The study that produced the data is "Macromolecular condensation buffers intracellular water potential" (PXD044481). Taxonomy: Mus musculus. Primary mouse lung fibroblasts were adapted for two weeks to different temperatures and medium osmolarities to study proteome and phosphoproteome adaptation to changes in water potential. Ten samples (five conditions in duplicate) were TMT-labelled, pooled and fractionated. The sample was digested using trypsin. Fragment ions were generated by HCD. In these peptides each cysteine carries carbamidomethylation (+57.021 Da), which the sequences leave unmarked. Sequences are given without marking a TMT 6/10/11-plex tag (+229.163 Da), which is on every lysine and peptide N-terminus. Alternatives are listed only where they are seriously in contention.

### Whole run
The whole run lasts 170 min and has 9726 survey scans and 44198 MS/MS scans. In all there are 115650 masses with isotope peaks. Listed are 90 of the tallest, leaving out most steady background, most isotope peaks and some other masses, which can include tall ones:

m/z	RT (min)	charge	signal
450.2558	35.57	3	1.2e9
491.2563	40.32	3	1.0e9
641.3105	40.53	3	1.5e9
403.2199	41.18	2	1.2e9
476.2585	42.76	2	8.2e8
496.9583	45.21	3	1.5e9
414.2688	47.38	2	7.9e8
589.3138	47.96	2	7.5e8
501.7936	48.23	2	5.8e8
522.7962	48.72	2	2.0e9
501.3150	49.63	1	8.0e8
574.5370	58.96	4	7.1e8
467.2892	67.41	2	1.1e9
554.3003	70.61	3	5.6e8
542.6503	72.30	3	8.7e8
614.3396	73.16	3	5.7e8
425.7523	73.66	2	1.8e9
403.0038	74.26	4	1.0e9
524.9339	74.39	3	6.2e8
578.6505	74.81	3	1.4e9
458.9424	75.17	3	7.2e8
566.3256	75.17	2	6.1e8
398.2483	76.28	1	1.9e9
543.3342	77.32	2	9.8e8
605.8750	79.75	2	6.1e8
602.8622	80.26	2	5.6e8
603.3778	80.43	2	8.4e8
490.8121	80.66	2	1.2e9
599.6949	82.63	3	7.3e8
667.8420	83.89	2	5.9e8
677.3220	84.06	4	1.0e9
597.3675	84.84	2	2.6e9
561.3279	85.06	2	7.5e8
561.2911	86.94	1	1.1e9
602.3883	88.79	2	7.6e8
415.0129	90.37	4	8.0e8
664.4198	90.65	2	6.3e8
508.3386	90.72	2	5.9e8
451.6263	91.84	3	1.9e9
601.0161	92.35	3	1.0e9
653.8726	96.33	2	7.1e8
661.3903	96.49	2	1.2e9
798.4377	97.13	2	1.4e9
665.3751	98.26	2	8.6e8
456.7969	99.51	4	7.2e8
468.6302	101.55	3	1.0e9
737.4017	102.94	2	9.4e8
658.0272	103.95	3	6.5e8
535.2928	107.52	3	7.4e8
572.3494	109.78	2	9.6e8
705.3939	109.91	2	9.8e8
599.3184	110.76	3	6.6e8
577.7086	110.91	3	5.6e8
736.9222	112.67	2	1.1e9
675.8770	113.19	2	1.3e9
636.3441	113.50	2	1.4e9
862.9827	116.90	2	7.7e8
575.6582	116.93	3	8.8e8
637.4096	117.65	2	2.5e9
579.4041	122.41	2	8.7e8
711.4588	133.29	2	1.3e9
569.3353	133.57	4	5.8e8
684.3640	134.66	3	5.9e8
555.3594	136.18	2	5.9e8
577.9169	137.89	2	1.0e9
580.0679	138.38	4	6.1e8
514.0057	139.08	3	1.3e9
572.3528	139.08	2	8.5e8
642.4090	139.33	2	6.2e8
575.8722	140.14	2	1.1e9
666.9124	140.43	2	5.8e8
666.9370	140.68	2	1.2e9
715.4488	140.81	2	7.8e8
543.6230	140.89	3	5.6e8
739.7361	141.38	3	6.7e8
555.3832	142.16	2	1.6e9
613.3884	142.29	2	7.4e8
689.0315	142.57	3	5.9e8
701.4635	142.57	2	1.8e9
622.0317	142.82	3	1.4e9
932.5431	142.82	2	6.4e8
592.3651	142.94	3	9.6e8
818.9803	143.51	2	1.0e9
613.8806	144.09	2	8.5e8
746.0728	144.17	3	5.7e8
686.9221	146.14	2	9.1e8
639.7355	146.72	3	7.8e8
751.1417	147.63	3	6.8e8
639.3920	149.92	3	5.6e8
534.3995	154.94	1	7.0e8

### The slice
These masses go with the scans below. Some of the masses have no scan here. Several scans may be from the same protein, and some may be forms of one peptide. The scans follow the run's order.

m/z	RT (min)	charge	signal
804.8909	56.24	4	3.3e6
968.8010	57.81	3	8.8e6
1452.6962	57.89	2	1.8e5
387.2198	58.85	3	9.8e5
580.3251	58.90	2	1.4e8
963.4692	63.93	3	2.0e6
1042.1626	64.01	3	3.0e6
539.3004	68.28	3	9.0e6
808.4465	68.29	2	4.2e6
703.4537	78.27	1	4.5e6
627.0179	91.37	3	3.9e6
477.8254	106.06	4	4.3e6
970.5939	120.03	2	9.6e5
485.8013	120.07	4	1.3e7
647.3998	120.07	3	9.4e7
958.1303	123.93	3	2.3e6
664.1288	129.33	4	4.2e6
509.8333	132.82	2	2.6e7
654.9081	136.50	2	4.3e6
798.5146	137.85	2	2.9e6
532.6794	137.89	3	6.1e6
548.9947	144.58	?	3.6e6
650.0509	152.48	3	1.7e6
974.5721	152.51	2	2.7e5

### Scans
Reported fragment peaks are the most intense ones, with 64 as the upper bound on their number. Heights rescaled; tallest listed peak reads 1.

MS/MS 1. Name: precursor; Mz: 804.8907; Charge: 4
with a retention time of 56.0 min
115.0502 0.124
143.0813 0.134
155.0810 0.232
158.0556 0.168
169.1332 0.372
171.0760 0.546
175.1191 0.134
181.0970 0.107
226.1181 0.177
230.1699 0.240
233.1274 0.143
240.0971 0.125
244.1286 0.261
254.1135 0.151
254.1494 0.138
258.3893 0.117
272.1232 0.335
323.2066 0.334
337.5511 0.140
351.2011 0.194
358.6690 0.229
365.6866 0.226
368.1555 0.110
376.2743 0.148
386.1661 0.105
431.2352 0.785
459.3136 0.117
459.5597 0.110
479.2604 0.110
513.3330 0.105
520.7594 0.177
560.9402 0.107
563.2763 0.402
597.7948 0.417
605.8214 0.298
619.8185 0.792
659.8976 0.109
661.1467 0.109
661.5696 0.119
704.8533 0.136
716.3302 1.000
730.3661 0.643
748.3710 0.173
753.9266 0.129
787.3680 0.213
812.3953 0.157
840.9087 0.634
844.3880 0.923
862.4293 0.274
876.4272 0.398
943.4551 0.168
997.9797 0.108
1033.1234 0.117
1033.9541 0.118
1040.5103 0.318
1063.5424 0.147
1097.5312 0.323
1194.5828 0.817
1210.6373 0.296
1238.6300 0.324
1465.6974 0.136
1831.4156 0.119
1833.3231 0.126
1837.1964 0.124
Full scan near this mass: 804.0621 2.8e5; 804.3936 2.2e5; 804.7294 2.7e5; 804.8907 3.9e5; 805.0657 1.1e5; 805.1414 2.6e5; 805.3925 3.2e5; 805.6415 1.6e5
Leading candidate: GDRGDP[+15.9949]GPAGLP[+15.9949]GSQGAP[+15.9949]GTPGPVGAP[+15.9949]GDAGQR
Confidence: favoured
Next best: none
Source protein: Collagen alpha-2(V) chain (Col5a2, Q3U962), if the peptide is right
Peak assignments: {"y1": 175.1191, "y4": 431.2352, "y7": 716.3302, "y7(2+)": 358.6690, "y8": 787.3680, "y9": 844.3880, "y10": 943.4551, "y11": 1040.5103, "y11(2+)": 520.7594, "y12": 1097.5312, "y13": 1194.5828, "y13(2+)": 597.7948, "y16": 1465.6974, "b5": 730.3661, "b5(2+)": 365.6866, "b10(2+)": 563.2763, "b11": 1238.6300, "b11(2+)": 619.8185, "b13(2+)": 704.8533, "b14(2+)": 748.3710, "b15(2+)": 812.3953, "b16(2+)": 840.9087, "b17(2+)": 876.4272, "a11": 1210.6373, "internal-P[+15.9949]G-CO": 143.0813, "internal-GP": 155.0810, "internal-P[+15.9949]G": 171.0760, "internal-GPA": 226.1181, "internal-P[+15.9949]GT-H2O": 254.1135, "internal-GPV": 254.1494, "internal-P[+15.9949]GT": 272.1232, "internal-PGPV": 351.2011, "internal-P[+15.9949]GSQ": 386.1661, "internal-PGPVGA": 479.2604, "tag ion": 230.1699}

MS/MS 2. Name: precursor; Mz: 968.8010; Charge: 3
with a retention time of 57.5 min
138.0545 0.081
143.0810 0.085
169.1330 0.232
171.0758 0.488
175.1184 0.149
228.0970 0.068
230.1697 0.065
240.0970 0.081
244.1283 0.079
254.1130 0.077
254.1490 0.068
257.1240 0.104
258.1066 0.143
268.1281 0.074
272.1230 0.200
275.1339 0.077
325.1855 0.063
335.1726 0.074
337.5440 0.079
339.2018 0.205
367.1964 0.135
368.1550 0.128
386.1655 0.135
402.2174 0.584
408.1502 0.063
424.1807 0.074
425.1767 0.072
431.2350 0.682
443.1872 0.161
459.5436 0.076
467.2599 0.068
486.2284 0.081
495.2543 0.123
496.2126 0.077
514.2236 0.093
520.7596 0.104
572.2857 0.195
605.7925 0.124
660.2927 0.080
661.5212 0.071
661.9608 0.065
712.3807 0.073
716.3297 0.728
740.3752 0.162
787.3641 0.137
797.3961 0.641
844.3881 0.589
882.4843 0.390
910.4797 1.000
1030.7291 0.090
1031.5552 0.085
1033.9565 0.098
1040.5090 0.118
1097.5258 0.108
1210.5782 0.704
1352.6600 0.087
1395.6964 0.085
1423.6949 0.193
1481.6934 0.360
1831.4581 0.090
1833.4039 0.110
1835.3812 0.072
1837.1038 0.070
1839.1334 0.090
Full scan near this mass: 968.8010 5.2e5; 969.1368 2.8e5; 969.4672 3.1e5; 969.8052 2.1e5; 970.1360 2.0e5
Leading candidate: GDP[+15.9949]GPAGLP[+15.9949]GSQGAP[+15.9949]GTP[+15.9949]GPVGAP[+15.9949]GDAGQR
Confidence: favoured
Next best: none
Source protein: Collagen alpha-2(V) chain (Col5a2, Q3U962), if the peptide is right
Peak assignments: {"y1": 175.1184, "y4": 431.2350, "y7": 716.3297, "y8": 787.3641, "y9": 844.3881, "y11": 1040.5090, "y11(2+)": 520.7596, "y12": 1097.5258, "y13": 1210.5782, "y13(2+)": 605.7925, "y16": 1481.6934, "b2": 402.2174, "b4": 572.2857, "b6": 740.3752, "b7": 797.3961, "b8": 910.4797, "b13": 1352.6600, "b14": 1423.6949, "a6": 712.3807, "a8": 882.4843, "a14": 1395.6964, "internal-P[+15.9949]G-CO": 143.0810, "internal-P[+15.9949]G": 171.0758, "internal-P[+15.9949]GS-H2O": 240.0970, "internal-P[+15.9949]GT-H2O": 254.1130, "internal-GPV": 254.1490, "internal-QGA": 257.1240, "internal-P[+15.9949]GS": 258.1066, "internal-P[+15.9949]GP": 268.1281, "internal-P[+15.9949]GT": 272.1230, "internal-PVGA": 325.1855, "internal-PAGL": 339.2018, "internal-P[+15.9949]GPV": 367.1964, "internal-P[+15.9949]GSQ": 386.1655, "internal-P[+15.9949]GSQG": 443.1872, "internal-P[+15.9949]GPVGA": 495.2543, "internal-P[+15.9949]GSQGA": 514.2236, "tag ion": 230.1697}

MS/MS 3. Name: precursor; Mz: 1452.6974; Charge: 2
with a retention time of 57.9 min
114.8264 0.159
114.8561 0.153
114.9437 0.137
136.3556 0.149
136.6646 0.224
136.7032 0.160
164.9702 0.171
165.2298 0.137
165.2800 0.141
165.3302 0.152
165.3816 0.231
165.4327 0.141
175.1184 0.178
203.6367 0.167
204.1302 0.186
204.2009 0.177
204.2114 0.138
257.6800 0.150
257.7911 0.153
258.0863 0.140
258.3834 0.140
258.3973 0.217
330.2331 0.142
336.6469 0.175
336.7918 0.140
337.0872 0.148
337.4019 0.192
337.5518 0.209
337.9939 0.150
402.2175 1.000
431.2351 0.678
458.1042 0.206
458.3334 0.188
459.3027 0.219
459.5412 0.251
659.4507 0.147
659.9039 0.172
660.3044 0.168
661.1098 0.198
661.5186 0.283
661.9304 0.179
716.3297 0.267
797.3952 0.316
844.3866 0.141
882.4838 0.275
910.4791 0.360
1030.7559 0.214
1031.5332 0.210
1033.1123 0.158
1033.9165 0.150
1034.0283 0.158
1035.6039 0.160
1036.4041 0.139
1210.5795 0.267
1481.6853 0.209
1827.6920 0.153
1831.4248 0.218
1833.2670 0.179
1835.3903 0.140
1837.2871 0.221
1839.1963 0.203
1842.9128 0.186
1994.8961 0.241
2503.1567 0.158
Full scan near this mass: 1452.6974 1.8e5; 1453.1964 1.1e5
Leading candidate: GDP[+15.9949]GPAGLP[+15.9949]GSQGAP[+15.9949]GTP[+15.9949]GPVGAP[+15.9949]GDAGQR
Confidence: outside chance
Next best: none
Source protein: Collagen alpha-2(V) chain (Col5a2, Q3U962), if the peptide is right
Peak assignments: {"y1": 175.1184, "y4": 431.2351, "y7": 716.3297, "y9": 844.3866, "y13": 1210.5795, "y16": 1481.6853, "y22": 1994.8961, "y28": 2503.1567, "b2": 402.2175, "b7": 797.3952, "b8": 910.4791, "a8": 882.4838}

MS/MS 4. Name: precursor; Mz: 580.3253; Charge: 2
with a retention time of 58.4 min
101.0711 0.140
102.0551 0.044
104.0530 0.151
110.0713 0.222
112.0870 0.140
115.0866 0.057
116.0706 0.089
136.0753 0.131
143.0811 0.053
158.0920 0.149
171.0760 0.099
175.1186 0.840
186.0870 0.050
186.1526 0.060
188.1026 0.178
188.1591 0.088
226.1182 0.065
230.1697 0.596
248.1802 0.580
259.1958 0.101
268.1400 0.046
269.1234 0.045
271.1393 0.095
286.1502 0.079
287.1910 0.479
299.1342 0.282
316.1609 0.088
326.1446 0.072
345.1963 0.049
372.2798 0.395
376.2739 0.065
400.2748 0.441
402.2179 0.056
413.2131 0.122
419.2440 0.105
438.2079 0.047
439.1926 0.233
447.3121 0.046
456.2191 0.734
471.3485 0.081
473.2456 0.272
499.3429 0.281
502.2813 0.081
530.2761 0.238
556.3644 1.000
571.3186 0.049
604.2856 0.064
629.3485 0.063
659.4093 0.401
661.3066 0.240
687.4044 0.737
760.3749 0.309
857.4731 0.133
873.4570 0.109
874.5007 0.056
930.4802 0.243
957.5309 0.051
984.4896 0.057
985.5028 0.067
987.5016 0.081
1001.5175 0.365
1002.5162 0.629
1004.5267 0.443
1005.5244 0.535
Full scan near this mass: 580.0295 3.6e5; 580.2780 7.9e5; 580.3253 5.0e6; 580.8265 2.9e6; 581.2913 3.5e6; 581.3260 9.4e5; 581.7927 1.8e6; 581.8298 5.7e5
Leading candidate: GIVGMP[+15.9949]GQR
Confidence: secure
Next best: none
Source protein: Collagen alpha-2(V) chain (Col5a2, Q3U962)
Peak assignments: {"y1": 175.1186, "y4": 473.2456, "y5": 604.2856, "y6": 661.3066, "y7": 760.3749, "y8": 873.4570, "b1": 287.1910, "b2": 400.2748, "b3": 499.3429, "b4": 556.3644, "b5": 687.4044, "b7": 857.4731, "y1-NH3": 158.0920, "y2-NH3": 286.1502, "y4-NH3": 456.2191, "a1": 259.1958, "a2": 372.2798, "a3": 471.3485, "a5": 659.4093, "prec-H2O(2+)": 571.3186, "internal-P[+15.9949]G-CO": 143.0811, "internal-P[+15.9949]G": 171.0760, "internal-GQ": 186.0870, "internal-P[+15.9949]GQ": 299.1342, "immonium Q": 101.0711, "immonium M": 104.0530, "immonium R-NH3": 112.0870, "tag ion": 230.1697}

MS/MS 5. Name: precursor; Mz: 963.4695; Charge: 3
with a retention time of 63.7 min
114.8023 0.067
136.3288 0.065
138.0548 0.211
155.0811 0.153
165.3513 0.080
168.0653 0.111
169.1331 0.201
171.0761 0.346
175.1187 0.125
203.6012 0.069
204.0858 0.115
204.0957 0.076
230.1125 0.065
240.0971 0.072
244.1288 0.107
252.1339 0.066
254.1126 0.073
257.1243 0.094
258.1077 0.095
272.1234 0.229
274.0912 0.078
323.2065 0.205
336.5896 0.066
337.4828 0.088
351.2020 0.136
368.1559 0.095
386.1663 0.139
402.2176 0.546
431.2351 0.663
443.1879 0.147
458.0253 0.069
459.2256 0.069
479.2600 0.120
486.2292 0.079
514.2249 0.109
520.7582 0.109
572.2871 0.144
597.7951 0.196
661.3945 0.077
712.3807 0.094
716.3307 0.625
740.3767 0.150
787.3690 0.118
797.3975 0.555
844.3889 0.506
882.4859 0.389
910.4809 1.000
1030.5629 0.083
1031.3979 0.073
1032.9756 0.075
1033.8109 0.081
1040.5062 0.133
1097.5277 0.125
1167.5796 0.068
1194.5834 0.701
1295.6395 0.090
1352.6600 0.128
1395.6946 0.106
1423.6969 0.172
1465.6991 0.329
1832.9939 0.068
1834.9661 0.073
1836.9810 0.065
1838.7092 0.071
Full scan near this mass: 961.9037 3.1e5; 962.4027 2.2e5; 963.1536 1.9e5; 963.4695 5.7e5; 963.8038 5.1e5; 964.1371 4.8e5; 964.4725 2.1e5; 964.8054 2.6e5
Leading candidate: GDP[+15.9949]GPAGLP[+15.9949]GSQGAP[+15.9949]GTPGPVGAP[+15.9949]GDAGQR
Confidence: favoured
Next best: none
Source protein: Collagen alpha-2(V) chain (Col5a2, Q3U962), if the peptide is right
Peak assignments: {"y1": 175.1187, "y4": 431.2351, "y7": 716.3307, "y8": 787.3690, "y9": 844.3889, "y11": 1040.5062, "y11(2+)": 520.7582, "y12": 1097.5277, "y13": 1194.5834, "y13(2+)": 597.7951, "y16": 1465.6991, "b2": 402.2176, "b4": 572.2871, "b6": 740.3767, "b7": 797.3975, "b8": 910.4809, "b11": 1167.5796, "b12": 1295.6395, "b13": 1352.6600, "b14": 1423.6969, "a6": 712.3807, "a8": 882.4859, "a14": 1395.6946, "internal-GP": 155.0811, "internal-P[+15.9949]G": 171.0761, "internal-P[+15.9949]GS-H2O": 240.0971, "internal-PGP": 252.1339, "internal-P[+15.9949]GT-H2O": 254.1126, "internal-QGA": 257.1243, "internal-P[+15.9949]GS": 258.1077, "internal-P[+15.9949]GT": 272.1234, "internal-PGPV": 351.2020, "internal-P[+15.9949]GSQ": 386.1663, "internal-P[+15.9949]GSQG": 443.1879, "internal-PGPVGA": 479.2600, "internal-P[+15.9949]GSQGA": 514.2249}

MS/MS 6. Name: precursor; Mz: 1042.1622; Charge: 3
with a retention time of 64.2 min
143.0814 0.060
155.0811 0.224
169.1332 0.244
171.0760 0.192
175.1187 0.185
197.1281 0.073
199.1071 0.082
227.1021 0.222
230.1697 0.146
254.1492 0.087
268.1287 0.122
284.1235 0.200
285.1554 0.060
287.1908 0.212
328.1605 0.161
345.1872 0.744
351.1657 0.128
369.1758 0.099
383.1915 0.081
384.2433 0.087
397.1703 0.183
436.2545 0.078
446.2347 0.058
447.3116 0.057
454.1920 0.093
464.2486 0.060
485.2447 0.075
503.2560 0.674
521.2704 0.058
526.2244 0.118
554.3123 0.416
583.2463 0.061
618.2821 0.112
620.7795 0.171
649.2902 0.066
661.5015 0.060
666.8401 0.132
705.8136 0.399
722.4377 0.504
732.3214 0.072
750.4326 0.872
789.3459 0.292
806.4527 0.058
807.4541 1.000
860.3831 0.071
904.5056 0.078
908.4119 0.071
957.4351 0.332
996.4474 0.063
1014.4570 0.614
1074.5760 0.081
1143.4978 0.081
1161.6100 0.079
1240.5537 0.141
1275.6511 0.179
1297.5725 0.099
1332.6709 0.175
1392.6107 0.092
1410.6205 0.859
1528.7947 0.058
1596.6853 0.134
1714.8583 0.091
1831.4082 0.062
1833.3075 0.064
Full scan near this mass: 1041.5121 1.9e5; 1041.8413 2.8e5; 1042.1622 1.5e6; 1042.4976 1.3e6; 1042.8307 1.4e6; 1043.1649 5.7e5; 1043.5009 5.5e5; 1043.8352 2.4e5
Leading candidate: GPP[+15.9949]GPVGPP[+15.9949]GSNGPVGEP[+15.9949]GPEGPAGNDGTP[+15.9949]GR
Confidence: favoured
Next best: none
Source protein: Collagen alpha-2(V) chain (Col5a2, Q3U962), if the peptide is right
Peak assignments: {"y1": 175.1187, "y3": 345.1872, "y4": 446.2347, "y5": 503.2560, "y6": 618.2821, "y7": 732.3214, "y8": 789.3459, "y9": 860.3831, "y10": 957.4351, "y11": 1014.4570, "y12": 1143.4978, "y13": 1240.5537, "y13(2+)": 620.7795, "y14": 1297.5725, "y14(2+)": 649.2902, "y15": 1410.6205, "y15(2+)": 705.8136, "y17": 1596.6853, "b1": 287.1908, "b2": 384.2433, "b4": 554.3123, "b6": 750.4326, "b7": 807.4541, "b8": 904.5056, "b10": 1074.5760, "b11": 1161.6100, "b12": 1275.6511, "b13": 1332.6709, "b15": 1528.7947, "b17": 1714.8583, "y3-NH3": 328.1605, "y5-H2O": 485.2447, "y11-H2O": 996.4474, "y15-H2O": 1392.6107, "a6": 722.4377, "internal-P[+15.9949]G-CO": 143.0814, "internal-GP": 155.0811, "internal-PV-CO": 169.1332, "internal-P[+15.9949]G": 171.0760, "internal-PV": 197.1281, "internal-PE-CO": 199.1071, "internal-PE": 227.1021, "internal-GPV": 254.1492, "internal-PP[+15.9949]G": 268.1287, "internal-GPE": 284.1235, "internal-PVGE": 383.1915, "internal-EP[+15.9949]GP": 397.1703, "internal-P[+15.9949]GPEG": 454.1920, "internal-PP[+15.9949]GPV": 464.2486, "internal-PP[+15.9949]GPVG": 521.2704, "internal-PP[+15.9949]GSNG": 526.2244, "tag ion": 230.1697}

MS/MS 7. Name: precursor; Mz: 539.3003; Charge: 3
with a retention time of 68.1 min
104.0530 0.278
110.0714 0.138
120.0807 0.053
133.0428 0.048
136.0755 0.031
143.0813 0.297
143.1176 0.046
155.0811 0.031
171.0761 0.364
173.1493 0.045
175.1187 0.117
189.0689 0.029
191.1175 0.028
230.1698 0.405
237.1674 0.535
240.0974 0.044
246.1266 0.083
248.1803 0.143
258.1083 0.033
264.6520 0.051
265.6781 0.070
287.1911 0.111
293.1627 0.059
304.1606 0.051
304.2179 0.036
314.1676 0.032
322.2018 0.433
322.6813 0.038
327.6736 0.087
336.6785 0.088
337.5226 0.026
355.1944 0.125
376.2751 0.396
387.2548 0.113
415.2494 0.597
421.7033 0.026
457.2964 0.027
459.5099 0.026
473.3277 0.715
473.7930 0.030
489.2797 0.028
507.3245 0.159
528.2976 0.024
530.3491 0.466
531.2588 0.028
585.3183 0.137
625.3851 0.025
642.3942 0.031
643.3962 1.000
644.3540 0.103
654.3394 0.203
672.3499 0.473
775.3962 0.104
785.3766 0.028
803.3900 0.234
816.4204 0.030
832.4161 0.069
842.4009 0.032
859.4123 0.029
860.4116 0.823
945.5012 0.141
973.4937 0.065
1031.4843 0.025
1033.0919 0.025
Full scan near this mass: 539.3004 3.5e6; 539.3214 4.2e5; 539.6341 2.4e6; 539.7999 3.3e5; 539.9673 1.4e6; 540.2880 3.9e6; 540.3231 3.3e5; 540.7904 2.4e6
Leading candidate: GQP[+15.9949]GSMGLP[+15.9949]GPK
Confidence: probable
Next best: none
Source protein: Collagen alpha-2(V) chain (Col5a2, Q3U962)
Peak assignments: {"y1": 376.2751, "y2": 473.3277, "y2(2+)": 237.1674, "y3": 530.3491, "y3(2+)": 265.6781, "y4": 643.3962, "y4(2+)": 322.2018, "b1": 287.1911, "b2": 415.2494, "b3": 528.2976, "b4": 585.3183, "b5": 672.3499, "b6": 803.3900, "b7": 860.4116, "b8": 973.4937, "y4-H2O": 625.3851, "b5-H2O": 654.3394, "b6-H2O": 785.3766, "b7-H2O": 842.4009, "a2": 387.2548, "a5": 644.3540, "a6": 775.3962, "a7": 832.4161, "a8": 945.5012, "internal-P[+15.9949]G-CO": 143.0813, "internal-GP": 155.0811, "internal-P[+15.9949]G": 171.0761, "internal-MG": 189.0689, "internal-P[+15.9949]GS-H2O": 240.0974, "internal-P[+15.9949]GS": 258.1083, "immonium M": 104.0530, "tag ion": 230.1698}

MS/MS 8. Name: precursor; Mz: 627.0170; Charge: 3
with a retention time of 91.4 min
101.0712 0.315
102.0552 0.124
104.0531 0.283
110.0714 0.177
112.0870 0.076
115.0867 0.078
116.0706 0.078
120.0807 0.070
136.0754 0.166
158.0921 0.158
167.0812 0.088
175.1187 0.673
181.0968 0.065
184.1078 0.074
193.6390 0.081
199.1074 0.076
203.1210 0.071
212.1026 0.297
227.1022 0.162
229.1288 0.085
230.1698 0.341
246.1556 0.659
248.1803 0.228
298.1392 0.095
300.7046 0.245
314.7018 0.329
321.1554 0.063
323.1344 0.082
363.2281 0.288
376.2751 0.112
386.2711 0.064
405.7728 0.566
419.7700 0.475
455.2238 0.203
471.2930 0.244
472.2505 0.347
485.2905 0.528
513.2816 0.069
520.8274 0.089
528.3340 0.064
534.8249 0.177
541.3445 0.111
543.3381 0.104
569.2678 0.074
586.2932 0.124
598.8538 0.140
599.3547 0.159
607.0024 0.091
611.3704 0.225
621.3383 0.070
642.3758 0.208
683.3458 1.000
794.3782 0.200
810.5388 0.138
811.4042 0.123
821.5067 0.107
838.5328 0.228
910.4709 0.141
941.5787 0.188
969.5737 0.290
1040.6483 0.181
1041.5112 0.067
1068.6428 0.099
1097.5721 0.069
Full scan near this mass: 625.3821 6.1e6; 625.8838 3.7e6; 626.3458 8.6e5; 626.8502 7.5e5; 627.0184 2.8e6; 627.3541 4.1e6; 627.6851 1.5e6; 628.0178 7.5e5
Leading candidate: RLEPLMVQPNPEAR
Confidence: secure
Next best: none
Source protein: Tubby-related protein 3 (Tulp3, O88413)
Peak assignments: {"y1": 175.1187, "y2": 246.1556, "y4": 472.2505, "y5": 586.2932, "y6": 683.3458, "y7": 811.4042, "y8": 910.4709, "y9": 1041.5112, "b1": 386.2711, "b1(2+)": 193.6390, "b3(2+)": 314.7018, "b4(2+)": 363.2281, "b5": 838.5328, "b5(2+)": 419.7700, "b6": 969.5737, "b6(2+)": 485.2905, "b7": 1068.6428, "b7(2+)": 534.8249, "b8(2+)": 598.8538, "y1-NH3": 158.0921, "y2-NH3": 229.1288, "y4-NH3": 455.2238, "y5-NH3": 569.2678, "y7-NH3": 794.3782, "b3-NH3": 611.3704, "b5-NH3": 821.5067, "a5": 810.5388, "a6": 941.5787, "a7": 1040.6483, "prec-NH3(3+)": 621.3383, "internal-PN-CO": 184.1078, "internal-EP-CO": 199.1074, "internal-PN": 212.1026, "internal-EP": 227.1022, "internal-PEA": 298.1392, "immonium Q": 101.0712, "immonium E": 102.0552, "immonium M": 104.0531, "immonium R-NH3": 112.0870, "tag ion": 230.1698, "b8(2+) 13C": 599.3547}

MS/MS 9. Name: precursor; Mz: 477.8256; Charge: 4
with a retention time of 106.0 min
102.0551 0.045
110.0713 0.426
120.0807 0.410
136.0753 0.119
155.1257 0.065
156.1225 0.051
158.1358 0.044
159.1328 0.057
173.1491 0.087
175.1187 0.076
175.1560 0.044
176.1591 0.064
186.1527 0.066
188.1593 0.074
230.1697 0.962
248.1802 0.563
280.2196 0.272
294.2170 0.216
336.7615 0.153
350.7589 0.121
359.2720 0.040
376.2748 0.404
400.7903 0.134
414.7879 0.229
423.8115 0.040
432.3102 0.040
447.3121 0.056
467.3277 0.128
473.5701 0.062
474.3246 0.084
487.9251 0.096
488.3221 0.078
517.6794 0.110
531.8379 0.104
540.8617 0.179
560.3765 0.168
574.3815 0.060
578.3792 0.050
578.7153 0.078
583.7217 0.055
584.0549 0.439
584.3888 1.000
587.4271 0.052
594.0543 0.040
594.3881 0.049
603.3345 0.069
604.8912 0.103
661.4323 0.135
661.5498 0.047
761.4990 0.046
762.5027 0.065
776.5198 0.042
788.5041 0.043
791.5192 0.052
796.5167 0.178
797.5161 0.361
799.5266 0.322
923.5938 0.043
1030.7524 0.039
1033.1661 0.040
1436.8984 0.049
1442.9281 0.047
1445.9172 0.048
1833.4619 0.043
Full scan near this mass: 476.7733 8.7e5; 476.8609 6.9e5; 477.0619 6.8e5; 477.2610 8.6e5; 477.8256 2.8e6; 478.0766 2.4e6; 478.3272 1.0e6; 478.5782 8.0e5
Leading candidate: KLQFSLKK
Confidence: secure
Next best: none
Source protein: Transcription factor BTF3 (Btf3, Q64152)
Peak assignments: {"y1": 376.2748, "y3(2+)": 423.8115, "y4(2+)": 467.3277, "y5(2+)": 540.8617, "y6(2+)": 604.8912, "y7(2+)": 661.4323, "b1": 587.4271, "b1(2+)": 294.2170, "b2(2+)": 350.7589, "b3(2+)": 414.7879, "b4(2+)": 488.3221, "b5(2+)": 531.8379, "prec-NH3(4+)": 473.5701, "immonium F": 120.0807, "tag ion": 230.1697}

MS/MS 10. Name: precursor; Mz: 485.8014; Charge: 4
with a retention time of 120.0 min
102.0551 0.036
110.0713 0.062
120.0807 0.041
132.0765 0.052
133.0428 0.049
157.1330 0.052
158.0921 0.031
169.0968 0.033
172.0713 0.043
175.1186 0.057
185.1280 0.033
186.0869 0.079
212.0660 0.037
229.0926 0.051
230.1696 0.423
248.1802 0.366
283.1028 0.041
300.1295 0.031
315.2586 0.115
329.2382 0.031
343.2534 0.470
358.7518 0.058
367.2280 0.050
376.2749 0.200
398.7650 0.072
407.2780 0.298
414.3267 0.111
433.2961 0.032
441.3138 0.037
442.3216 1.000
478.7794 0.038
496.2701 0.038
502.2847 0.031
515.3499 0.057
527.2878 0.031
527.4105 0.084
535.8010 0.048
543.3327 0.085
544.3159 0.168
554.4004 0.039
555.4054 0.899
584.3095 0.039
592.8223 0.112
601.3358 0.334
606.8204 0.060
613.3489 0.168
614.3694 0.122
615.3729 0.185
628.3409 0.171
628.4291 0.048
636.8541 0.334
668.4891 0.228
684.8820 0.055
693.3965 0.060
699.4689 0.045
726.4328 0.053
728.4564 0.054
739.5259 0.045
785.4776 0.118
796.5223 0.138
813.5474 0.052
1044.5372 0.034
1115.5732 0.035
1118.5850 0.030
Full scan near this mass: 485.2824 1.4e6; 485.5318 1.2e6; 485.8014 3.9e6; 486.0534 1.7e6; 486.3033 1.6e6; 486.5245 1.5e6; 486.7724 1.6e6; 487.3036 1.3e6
Leading candidate: LVILANNCPALRK
Confidence: secure
Next best: none
Source protein: Large ribosomal subunit protein eL30 (Rpl30, P62889)
Peak assignments: {"y1": 376.2749, "y4(2+)": 358.7518, "y5": 813.5474, "y5(2+)": 407.2780, "y7(2+)": 544.3159, "y8(2+)": 601.3358, "y9(2+)": 636.8541, "y10(2+)": 693.3965, "b1": 343.2534, "b2": 442.3216, "b3": 555.4054, "b4": 668.4891, "b5": 739.5259, "y2-NH3": 515.3499, "y3-NH3": 628.4291, "y4-NH3": 699.4689, "y5-NH3": 796.5223, "y5-NH3(2+)": 398.7650, "y6-NH3(2+)": 478.7794, "y7-NH3(2+)": 535.8010, "y8-NH3(2+)": 592.8223, "y9-NH3(2+)": 628.3409, "y10-NH3(2+)": 684.8820, "a1": 315.2586, "a2": 414.3267, "a3": 527.4105, "internal-LA-CO": 157.1330, "internal-AN-CO": 158.0921, "internal-PA": 169.0968, "internal-LA": 185.1280, "internal-AN": 186.0869, "internal-NN": 229.0926, "internal-ANN": 300.1295, "immonium C(cam)": 133.0428, "tag ion": 230.1696}

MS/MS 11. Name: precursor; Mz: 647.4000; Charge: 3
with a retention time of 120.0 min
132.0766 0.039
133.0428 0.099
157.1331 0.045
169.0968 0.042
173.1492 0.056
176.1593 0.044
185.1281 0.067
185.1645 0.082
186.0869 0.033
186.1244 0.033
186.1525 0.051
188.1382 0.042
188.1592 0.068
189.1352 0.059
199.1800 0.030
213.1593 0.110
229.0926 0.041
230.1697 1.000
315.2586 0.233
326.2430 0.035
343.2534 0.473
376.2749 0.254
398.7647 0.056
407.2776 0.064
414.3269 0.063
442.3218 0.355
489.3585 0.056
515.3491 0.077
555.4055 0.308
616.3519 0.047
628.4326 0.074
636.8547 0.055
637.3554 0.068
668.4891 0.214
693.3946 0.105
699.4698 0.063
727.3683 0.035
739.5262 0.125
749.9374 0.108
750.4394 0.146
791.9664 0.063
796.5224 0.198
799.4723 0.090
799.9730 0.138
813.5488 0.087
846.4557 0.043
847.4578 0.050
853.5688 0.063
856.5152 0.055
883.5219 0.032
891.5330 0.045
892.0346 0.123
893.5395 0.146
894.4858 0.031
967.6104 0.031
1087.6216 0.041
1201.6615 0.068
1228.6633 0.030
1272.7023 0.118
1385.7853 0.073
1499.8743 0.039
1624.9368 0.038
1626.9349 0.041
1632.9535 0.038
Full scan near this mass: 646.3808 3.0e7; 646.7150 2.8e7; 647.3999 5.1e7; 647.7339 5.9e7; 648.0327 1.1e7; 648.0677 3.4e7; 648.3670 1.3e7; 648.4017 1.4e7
The same neutral mass as scan 10, at another charge and at about the same time. Shared peaks include scan 10's b3, b4, b5, y1, y5, y5(2+), y9(2+) and y10(2+).
Leading candidate: LVILANNCPALRK
Confidence: secure
Next best: none
Source protein: Large ribosomal subunit protein eL30 (Rpl30, P62889)
Peak assignments: {"y1": 376.2749, "y5": 813.5488, "y5(2+)": 407.2776, "y7": 1087.6216, "y8": 1201.6615, "y9": 1272.7023, "y9(2+)": 636.8547, "y10": 1385.7853, "y10(2+)": 693.3946, "y11(2+)": 749.9374, "y12(2+)": 799.4723, "b1": 343.2534, "b2": 442.3218, "b3": 555.4055, "b4": 668.4891, "b5": 739.5262, "b6": 853.5688, "b7": 967.6104, "y2-NH3": 515.3491, "y3-NH3": 628.4326, "y4-NH3": 699.4698, "y5-NH3": 796.5224, "y5-NH3(2+)": 398.7647, "a1": 315.2586, "a2": 414.3269, "internal-LA-CO": 157.1331, "internal-PA": 169.0968, "internal-LA": 185.1281, "internal-VI-CO": 185.1645, "internal-AN": 186.0869, "internal-VI": 213.1593, "internal-NN": 229.0926, "internal-VIL": 326.2430, "immonium C(cam)": 133.0428, "tag ion": 230.1697, "y9(2+) 13C": 637.3554, "y11(2+) 13C": 750.4394, "y12(2+) 13C": 799.9730}

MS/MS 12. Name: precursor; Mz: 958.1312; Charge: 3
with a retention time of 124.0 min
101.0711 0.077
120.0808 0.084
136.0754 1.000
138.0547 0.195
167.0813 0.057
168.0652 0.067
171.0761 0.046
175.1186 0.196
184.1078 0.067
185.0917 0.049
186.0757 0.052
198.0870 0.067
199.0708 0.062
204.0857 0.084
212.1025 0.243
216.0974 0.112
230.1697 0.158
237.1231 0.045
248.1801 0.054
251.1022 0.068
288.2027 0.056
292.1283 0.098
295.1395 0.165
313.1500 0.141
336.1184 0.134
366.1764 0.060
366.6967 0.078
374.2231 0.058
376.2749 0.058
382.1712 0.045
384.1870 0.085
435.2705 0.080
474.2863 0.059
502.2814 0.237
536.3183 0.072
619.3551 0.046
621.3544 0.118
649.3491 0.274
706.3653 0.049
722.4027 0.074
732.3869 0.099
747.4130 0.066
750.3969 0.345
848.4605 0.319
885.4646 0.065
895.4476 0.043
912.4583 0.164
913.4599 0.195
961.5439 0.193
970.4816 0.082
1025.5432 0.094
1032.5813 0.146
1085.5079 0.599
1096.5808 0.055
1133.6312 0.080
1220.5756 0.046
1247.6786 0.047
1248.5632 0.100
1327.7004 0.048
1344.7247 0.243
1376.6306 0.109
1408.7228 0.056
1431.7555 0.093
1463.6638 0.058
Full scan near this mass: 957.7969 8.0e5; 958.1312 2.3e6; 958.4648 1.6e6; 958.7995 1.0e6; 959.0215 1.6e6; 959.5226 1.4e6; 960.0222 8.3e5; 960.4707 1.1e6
Leading candidate: GSQFTYGDYQSPNTAITQM[+15.9949]TFLR picked at isotope +1
Confidence: secure
Next best: none
Source protein: Collagen alpha-2(V) chain (Col5a2, Q3U962)
Peak assignments: {"y1": 175.1186, "y2": 288.2027, "y3": 435.2705, "y4": 536.3183, "y7": 912.4583, "y8": 1025.5432, "y9": 1096.5808, "y12": 1408.7228, "b2": 374.2231, "b3": 502.2814, "b4": 649.3491, "b5": 750.3969, "b6": 913.4599, "b7": 970.4816, "b8": 1085.5079, "b9": 1248.5632, "b10": 1376.6306, "b11": 1463.6638, "y5-CH4SO": 619.3551, "y6-CH4SO": 747.4130, "y7-CH4SO": 848.4605, "y8-CH4SO": 961.5439, "y9-CH4SO": 1032.5813, "y10-CH4SO": 1133.6312, "y11-CH4SO": 1247.6786, "y12-CH4SO": 1344.7247, "y13-CH4SO": 1431.7555, "b5-H2O": 732.3869, "b6-H2O": 895.4476, "a3": 474.2863, "a4": 621.3544, "a5": 722.4027, "a6": 885.4646, "a9": 1220.5756, "internal-SP-H2O": 167.0813, "internal-PN-CO": 184.1078, "internal-SP": 185.0917, "internal-SQ-H2O": 198.0870, "internal-PN": 212.1025, "internal-SQ": 216.0974, "internal-YQ": 292.1283, "internal-QSP-H2O": 295.1395, "internal-QSP": 313.1500, "internal-YGD": 336.1184, "internal-PNTA": 384.1870, "immonium Q": 101.0711, "immonium F": 120.0808, "immonium Y": 136.0754, "tag ion": 230.1697}

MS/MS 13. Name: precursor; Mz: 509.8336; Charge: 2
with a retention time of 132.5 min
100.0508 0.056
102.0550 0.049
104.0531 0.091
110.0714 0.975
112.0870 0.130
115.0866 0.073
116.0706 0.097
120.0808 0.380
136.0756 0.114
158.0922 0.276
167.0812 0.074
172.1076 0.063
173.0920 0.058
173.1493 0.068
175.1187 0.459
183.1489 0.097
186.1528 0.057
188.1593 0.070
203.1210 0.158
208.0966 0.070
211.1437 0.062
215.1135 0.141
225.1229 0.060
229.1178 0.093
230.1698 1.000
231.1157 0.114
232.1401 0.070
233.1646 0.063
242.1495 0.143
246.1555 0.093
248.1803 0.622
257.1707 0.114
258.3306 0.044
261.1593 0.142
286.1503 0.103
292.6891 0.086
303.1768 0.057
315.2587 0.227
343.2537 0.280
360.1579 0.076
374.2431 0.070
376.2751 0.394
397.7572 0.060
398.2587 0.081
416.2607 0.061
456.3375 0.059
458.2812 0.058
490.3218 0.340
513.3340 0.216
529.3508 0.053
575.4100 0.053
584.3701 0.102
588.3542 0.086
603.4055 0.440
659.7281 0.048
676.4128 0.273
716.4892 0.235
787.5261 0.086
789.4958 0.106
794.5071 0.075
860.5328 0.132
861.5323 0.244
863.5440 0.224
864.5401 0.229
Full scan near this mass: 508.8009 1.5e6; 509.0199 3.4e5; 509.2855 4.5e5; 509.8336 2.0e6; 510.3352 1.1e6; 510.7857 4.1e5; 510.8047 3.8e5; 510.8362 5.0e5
Leading candidate: IFLLAGR
Confidence: favoured
Next best: LFILAGR (outside chance); LFLIAGR (outside chance)
Leucine and isoleucine cannot be told apart here.
Source protein: Tubby-related protein 3 (Tulp3, O88413)
Peak assignments (top candidate): {"y1": 175.1187, "y2": 232.1401, "y3": 303.1768, "y4": 416.2607, "y6": 676.4128, "b1": 343.2537, "b2": 490.3218, "b3": 603.4055, "b4": 716.4892, "b5": 787.5261, "y1-NH3": 158.0922, "y2-NH3": 215.1135, "y3-NH3": 286.1503, "a1": 315.2587, "a3": 575.4100, "internal-LAG": 242.1495, "internal-FLL": 374.2431, "immonium R-NH3": 112.0870, "immonium F": 120.0808, "tag ion": 230.1698}

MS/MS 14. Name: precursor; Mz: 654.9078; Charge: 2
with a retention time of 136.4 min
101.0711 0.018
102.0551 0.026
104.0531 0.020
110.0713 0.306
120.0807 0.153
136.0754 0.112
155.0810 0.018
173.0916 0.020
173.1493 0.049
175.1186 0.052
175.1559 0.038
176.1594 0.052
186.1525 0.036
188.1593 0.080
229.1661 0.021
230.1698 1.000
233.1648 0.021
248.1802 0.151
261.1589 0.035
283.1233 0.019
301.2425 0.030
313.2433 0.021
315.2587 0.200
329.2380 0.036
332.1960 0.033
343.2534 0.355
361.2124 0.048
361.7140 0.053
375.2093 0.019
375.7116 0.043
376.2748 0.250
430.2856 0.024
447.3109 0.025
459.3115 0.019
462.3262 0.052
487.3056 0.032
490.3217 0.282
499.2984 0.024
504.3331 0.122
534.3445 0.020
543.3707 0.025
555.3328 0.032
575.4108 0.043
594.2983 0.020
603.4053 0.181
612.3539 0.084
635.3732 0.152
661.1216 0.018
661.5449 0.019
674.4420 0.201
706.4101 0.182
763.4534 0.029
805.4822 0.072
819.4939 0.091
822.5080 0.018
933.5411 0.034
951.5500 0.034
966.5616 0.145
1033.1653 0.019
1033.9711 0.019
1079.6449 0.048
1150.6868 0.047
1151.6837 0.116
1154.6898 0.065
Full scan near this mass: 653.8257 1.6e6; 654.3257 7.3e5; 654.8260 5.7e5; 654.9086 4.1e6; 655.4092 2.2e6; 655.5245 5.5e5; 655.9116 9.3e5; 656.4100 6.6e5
Leading candidate: LFLAMQK
Confidence: secure
Next best: none
Source protein: Sphingosine kinase 1 (Sphk1, Q8CI15)
Peak assignments: {"y1": 376.2748, "y2": 504.3331, "y3": 635.3732, "y4": 706.4101, "y5": 819.4939, "y6": 966.5616, "b1": 343.2534, "b2": 490.3217, "b3": 603.4053, "b4": 674.4420, "b5": 805.4822, "b6": 933.5411, "y2-NH3": 487.3056, "a1": 315.2587, "a2": 462.3262, "a3": 575.4108, "internal-FL-CO": 233.1648, "internal-FL": 261.1589, "internal-FLA": 332.1960, "immonium Q": 101.0711, "immonium M": 104.0531, "immonium F": 120.0807, "tag ion": 230.1698}

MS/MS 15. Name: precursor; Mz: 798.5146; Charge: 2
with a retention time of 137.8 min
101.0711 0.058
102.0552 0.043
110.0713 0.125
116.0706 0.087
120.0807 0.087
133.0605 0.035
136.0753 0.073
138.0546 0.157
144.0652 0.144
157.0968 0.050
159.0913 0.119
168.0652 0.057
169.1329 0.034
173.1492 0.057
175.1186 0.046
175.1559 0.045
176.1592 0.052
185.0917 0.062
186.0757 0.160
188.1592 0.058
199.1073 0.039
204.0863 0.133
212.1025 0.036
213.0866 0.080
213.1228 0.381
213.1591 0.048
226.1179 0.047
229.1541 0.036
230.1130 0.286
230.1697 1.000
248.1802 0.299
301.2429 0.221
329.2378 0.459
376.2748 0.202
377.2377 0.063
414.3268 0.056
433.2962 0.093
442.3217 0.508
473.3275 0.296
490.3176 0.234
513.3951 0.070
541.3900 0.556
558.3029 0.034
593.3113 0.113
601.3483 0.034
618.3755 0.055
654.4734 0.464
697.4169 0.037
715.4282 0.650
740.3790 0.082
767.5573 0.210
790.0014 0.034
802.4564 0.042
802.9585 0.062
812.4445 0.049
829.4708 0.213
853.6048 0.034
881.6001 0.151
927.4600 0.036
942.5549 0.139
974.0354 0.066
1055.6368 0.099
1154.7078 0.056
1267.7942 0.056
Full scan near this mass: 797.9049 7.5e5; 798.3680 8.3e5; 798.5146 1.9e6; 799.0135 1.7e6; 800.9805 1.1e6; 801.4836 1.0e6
Leading candidate: VLVLLNPQGGK
Confidence: secure
Next best: none
Source protein: Sphingosine kinase 1 (Sphk1, Q8CI15)
Peak assignments: {"y1": 376.2748, "y2": 433.2962, "y3": 490.3176, "y4": 618.3755, "y5": 715.4282, "y6": 829.4708, "y7": 942.5549, "y8": 1055.6368, "y9": 1154.7078, "y10": 1267.7942, "b1": 329.2378, "b2": 442.3217, "b3": 541.3900, "b4": 654.4734, "b5": 767.5573, "b6": 881.6001, "y4-NH3": 601.3483, "y6-NH3": 812.4445, "a1": 301.2429, "a2": 414.3268, "a3": 513.3951, "a6": 853.6048, "prec-NH3(2+)": 790.0014, "internal-NP": 212.1025, "internal-LV": 213.1591, "internal-PQ": 226.1179, "immonium Q": 101.0711, "tag ion": 230.1697}

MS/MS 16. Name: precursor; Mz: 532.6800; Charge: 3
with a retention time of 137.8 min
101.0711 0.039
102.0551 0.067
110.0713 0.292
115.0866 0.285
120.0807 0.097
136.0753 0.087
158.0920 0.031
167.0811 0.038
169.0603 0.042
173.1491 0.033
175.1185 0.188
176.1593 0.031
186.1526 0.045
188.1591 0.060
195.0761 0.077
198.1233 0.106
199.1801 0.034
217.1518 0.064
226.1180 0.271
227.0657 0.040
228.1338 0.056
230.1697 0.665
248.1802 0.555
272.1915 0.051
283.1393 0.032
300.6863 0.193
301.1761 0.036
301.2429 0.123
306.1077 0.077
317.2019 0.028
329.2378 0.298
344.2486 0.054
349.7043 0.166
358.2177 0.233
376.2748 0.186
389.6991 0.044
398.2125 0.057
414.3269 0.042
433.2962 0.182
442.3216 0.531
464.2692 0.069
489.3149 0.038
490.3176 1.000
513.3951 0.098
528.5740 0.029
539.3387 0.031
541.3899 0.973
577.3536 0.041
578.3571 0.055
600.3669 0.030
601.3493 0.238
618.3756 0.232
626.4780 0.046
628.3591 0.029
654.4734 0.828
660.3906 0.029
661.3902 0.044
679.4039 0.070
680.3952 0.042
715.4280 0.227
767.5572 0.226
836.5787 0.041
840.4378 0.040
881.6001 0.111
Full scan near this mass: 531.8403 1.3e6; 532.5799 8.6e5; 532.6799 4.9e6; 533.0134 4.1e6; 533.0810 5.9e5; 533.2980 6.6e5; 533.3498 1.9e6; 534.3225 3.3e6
Same neutral mass as scan 15, in a different charge state and at about the same time. Shared peaks include that scan's b4, b5, b6, y1, y2, y3, y4 and y5.
Leading candidate: VLVLLNPQGGK
Confidence: secure
Next best: none
Source protein: Sphingosine kinase 1 (Sphk1, Q8CI15)
Peak assignments: {"y1": 376.2748, "y2": 433.2962, "y2(2+)": 217.1518, "y3": 490.3176, "y4": 618.3756, "y5": 715.4280, "y5(2+)": 358.2177, "b1": 329.2378, "b2": 442.3216, "b3": 541.3899, "b4": 654.4734, "b5": 767.5572, "b6": 881.6001, "y4-H2O": 600.3669, "y4-NH3": 601.3493, "y4-NH3(2+)": 301.1761, "y5-NH3(2+)": 349.7043, "a1": 301.2429, "a2": 414.3269, "a3": 513.3951, "a4": 626.4780, "internal-PQ-CO": 198.1233, "internal-PQ": 226.1180, "internal-LN": 228.1338, "internal-PQG": 283.1393, "immonium Q": 101.0711, "tag ion": 230.1697}

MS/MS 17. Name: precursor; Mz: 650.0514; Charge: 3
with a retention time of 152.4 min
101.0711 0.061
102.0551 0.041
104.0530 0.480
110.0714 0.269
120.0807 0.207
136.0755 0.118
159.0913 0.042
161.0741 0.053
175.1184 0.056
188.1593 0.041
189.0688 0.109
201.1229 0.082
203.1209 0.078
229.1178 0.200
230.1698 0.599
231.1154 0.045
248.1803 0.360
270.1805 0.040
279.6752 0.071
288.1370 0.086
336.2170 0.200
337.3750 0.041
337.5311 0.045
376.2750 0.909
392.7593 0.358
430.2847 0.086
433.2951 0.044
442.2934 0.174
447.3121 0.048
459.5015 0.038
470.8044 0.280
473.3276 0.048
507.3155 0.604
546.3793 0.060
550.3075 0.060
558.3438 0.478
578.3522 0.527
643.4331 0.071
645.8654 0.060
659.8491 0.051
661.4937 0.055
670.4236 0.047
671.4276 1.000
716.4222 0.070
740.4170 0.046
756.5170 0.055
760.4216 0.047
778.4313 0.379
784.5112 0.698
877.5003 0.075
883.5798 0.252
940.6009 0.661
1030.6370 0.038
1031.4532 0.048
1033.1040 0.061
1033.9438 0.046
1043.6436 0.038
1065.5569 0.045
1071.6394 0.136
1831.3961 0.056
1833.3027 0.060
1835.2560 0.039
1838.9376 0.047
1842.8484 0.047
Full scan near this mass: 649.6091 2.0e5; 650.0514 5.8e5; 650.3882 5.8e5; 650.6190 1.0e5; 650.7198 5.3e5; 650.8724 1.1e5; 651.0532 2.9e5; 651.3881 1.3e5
Leading candidate: SLQLLVGMVEAAMK
Confidence: secure
Next best: none
Source protein: Tetratricopeptide repeat protein 28 (Ttc28, Q80XJ3)
Peak assignments: {"y1": 376.2750, "y2": 507.3155, "y3": 578.3522, "y5": 778.4313, "y6": 877.5003, "y8": 1065.5569, "b2": 430.2847, "b3": 558.3438, "b4": 671.4276, "b5": 784.5112, "b6": 883.5798, "b7": 940.6009, "b8": 1071.6394, "y5-H2O": 760.4216, "a4": 643.4331, "a5": 756.5170, "a8": 1043.6436, "internal-GM-CO": 161.0741, "internal-GM": 189.0688, "internal-VE-CO": 201.1229, "internal-MV-CO": 203.1209, "internal-VE": 229.1178, "internal-MV": 231.1154, "internal-LVG": 270.1805, "internal-VGM": 288.1370, "immonium Q": 101.0711, "immonium E": 102.0551, "immonium M": 104.0530, "tag ion": 230.1698}

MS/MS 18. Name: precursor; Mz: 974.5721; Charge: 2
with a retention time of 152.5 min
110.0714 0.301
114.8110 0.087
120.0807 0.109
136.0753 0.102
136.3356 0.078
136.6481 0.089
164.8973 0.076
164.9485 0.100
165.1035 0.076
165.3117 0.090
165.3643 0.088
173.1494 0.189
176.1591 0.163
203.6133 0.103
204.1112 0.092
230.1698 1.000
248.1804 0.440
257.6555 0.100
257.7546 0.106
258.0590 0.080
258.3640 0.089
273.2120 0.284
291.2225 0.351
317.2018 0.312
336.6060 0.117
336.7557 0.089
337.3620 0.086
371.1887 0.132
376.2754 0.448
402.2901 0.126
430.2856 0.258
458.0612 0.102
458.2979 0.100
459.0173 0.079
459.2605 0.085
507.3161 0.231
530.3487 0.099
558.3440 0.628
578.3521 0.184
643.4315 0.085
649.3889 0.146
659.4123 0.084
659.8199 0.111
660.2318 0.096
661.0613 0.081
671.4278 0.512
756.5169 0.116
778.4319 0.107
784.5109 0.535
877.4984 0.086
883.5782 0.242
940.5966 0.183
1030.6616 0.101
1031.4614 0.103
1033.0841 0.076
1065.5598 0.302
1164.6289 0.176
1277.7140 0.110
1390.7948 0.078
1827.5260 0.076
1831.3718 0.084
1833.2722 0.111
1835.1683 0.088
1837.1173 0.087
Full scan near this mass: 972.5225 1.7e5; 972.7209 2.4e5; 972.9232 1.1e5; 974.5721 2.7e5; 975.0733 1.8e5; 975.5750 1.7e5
The same neutral mass as scan 17, at another charge and at about the same time. The peaks in common include that scan's b6, b7, y1, y2, y3, y5, y6 and y8.
Leading candidate: SLQLLVGMVEAAMK
Confidence: secure
Next best: none
Source protein: Tetratricopeptide repeat protein 28 (Ttc28, Q80XJ3)
Peak assignments: {"y1": 376.2754, "y2": 507.3161, "y3": 578.3521, "y4": 649.3889, "y5": 778.4319, "y6": 877.4984, "y8": 1065.5598, "y9": 1164.6289, "y10": 1277.7140, "y11": 1390.7948, "b1": 317.2018, "b2": 430.2856, "b3": 558.3440, "b4": 671.4278, "b5": 784.5109, "b6": 883.5782, "b7": 940.5966, "a2": 402.2901, "a3": 530.3487, "a4": 643.4315, "a5": 756.5169, "internal-VEAA": 371.1887, "tag ion": 230.1698}

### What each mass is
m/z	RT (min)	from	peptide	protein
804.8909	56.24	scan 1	GDRGDP[+15.9949]GPAGLP[+15.9949]GSQGAP[+15.9949]GTPGPVGAP[+15.9949]GDAGQR (uncertain)	Col5a2, if the peptide is right
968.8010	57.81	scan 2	GDP[+15.9949]GPAGLP[+15.9949]GSQGAP[+15.9949]GTP[+15.9949]GPVGAP[+15.9949]GDAGQR (uncertain)	Col5a2, if the peptide is right
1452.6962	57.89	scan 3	GDP[+15.9949]GPAGLP[+15.9949]GSQGAP[+15.9949]GTP[+15.9949]GPVGAP[+15.9949]GDAGQR (only a guess)	Col5a2, if the peptide is right
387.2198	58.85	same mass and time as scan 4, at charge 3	GIVGMP[+15.9949]GQR	Col5a2
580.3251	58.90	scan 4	GIVGMP[+15.9949]GQR	Col5a2
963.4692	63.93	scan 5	GDP[+15.9949]GPAGLP[+15.9949]GSQGAP[+15.9949]GTPGPVGAP[+15.9949]GDAGQR (uncertain)	Col5a2, if the peptide is right
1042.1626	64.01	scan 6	GPP[+15.9949]GPVGPP[+15.9949]GSNGPVGEP[+15.9949]GPEGPAGNDGTP[+15.9949]GR (uncertain)	Col5a2, if the peptide is right
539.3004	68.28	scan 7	GQP[+15.9949]GSMGLP[+15.9949]GPK	Col5a2
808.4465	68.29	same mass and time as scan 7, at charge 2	GQP[+15.9949]GSMGLP[+15.9949]GPK	Col5a2
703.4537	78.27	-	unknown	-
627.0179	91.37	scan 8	RLEPLMVQPNPEAR	Tulp3
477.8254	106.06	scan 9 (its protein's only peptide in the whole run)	KLQFSLKK	Btf3 (rests on one peptide)
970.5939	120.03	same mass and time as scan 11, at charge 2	LVILANNCPALRK	Rpl30
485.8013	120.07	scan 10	LVILANNCPALRK	Rpl30
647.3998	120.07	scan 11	LVILANNCPALRK	Rpl30
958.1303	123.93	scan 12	GSQFTYGDYQSPNTAITQM[+15.9949]TFLR picked at isotope +1	Col5a2
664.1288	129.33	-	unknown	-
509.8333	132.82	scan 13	IFLLAGR (I or L uncertain)	Tulp3
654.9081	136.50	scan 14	LFLAMQK	Sphk1
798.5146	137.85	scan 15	VLVLLNPQGGK	Sphk1
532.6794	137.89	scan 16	VLVLLNPQGGK	Sphk1
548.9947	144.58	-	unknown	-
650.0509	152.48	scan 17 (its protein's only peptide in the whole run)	SLQLLVGMVEAAMK	Ttc28 (rests on one peptide)
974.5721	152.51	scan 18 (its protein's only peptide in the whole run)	SLQLLVGMVEAAMK	Ttc28 (rests on one peptide)

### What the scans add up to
- Scans 4, 7 and 12: 3 peptides of Collagen alpha-2(V) chain (Col5a2, Q3U962). These scans cover residues 607-618, 991-999 and 1367-1389 of its 1497 residues. Scans 1, 2, 3, 5 and 6 may belong here too.
- Scans 8 and 13: 2 peptides of Tubby-related protein 3 (Tulp3, O88413). These scans cover residues 43-56 and 251-257 of its 460 residues.
- Scans 14, 15 and 16: 2 peptides of Sphingosine kinase 1 (Sphk1, Q8CI15). These scans cover residues 17-27 and 301-307 of its 382 residues.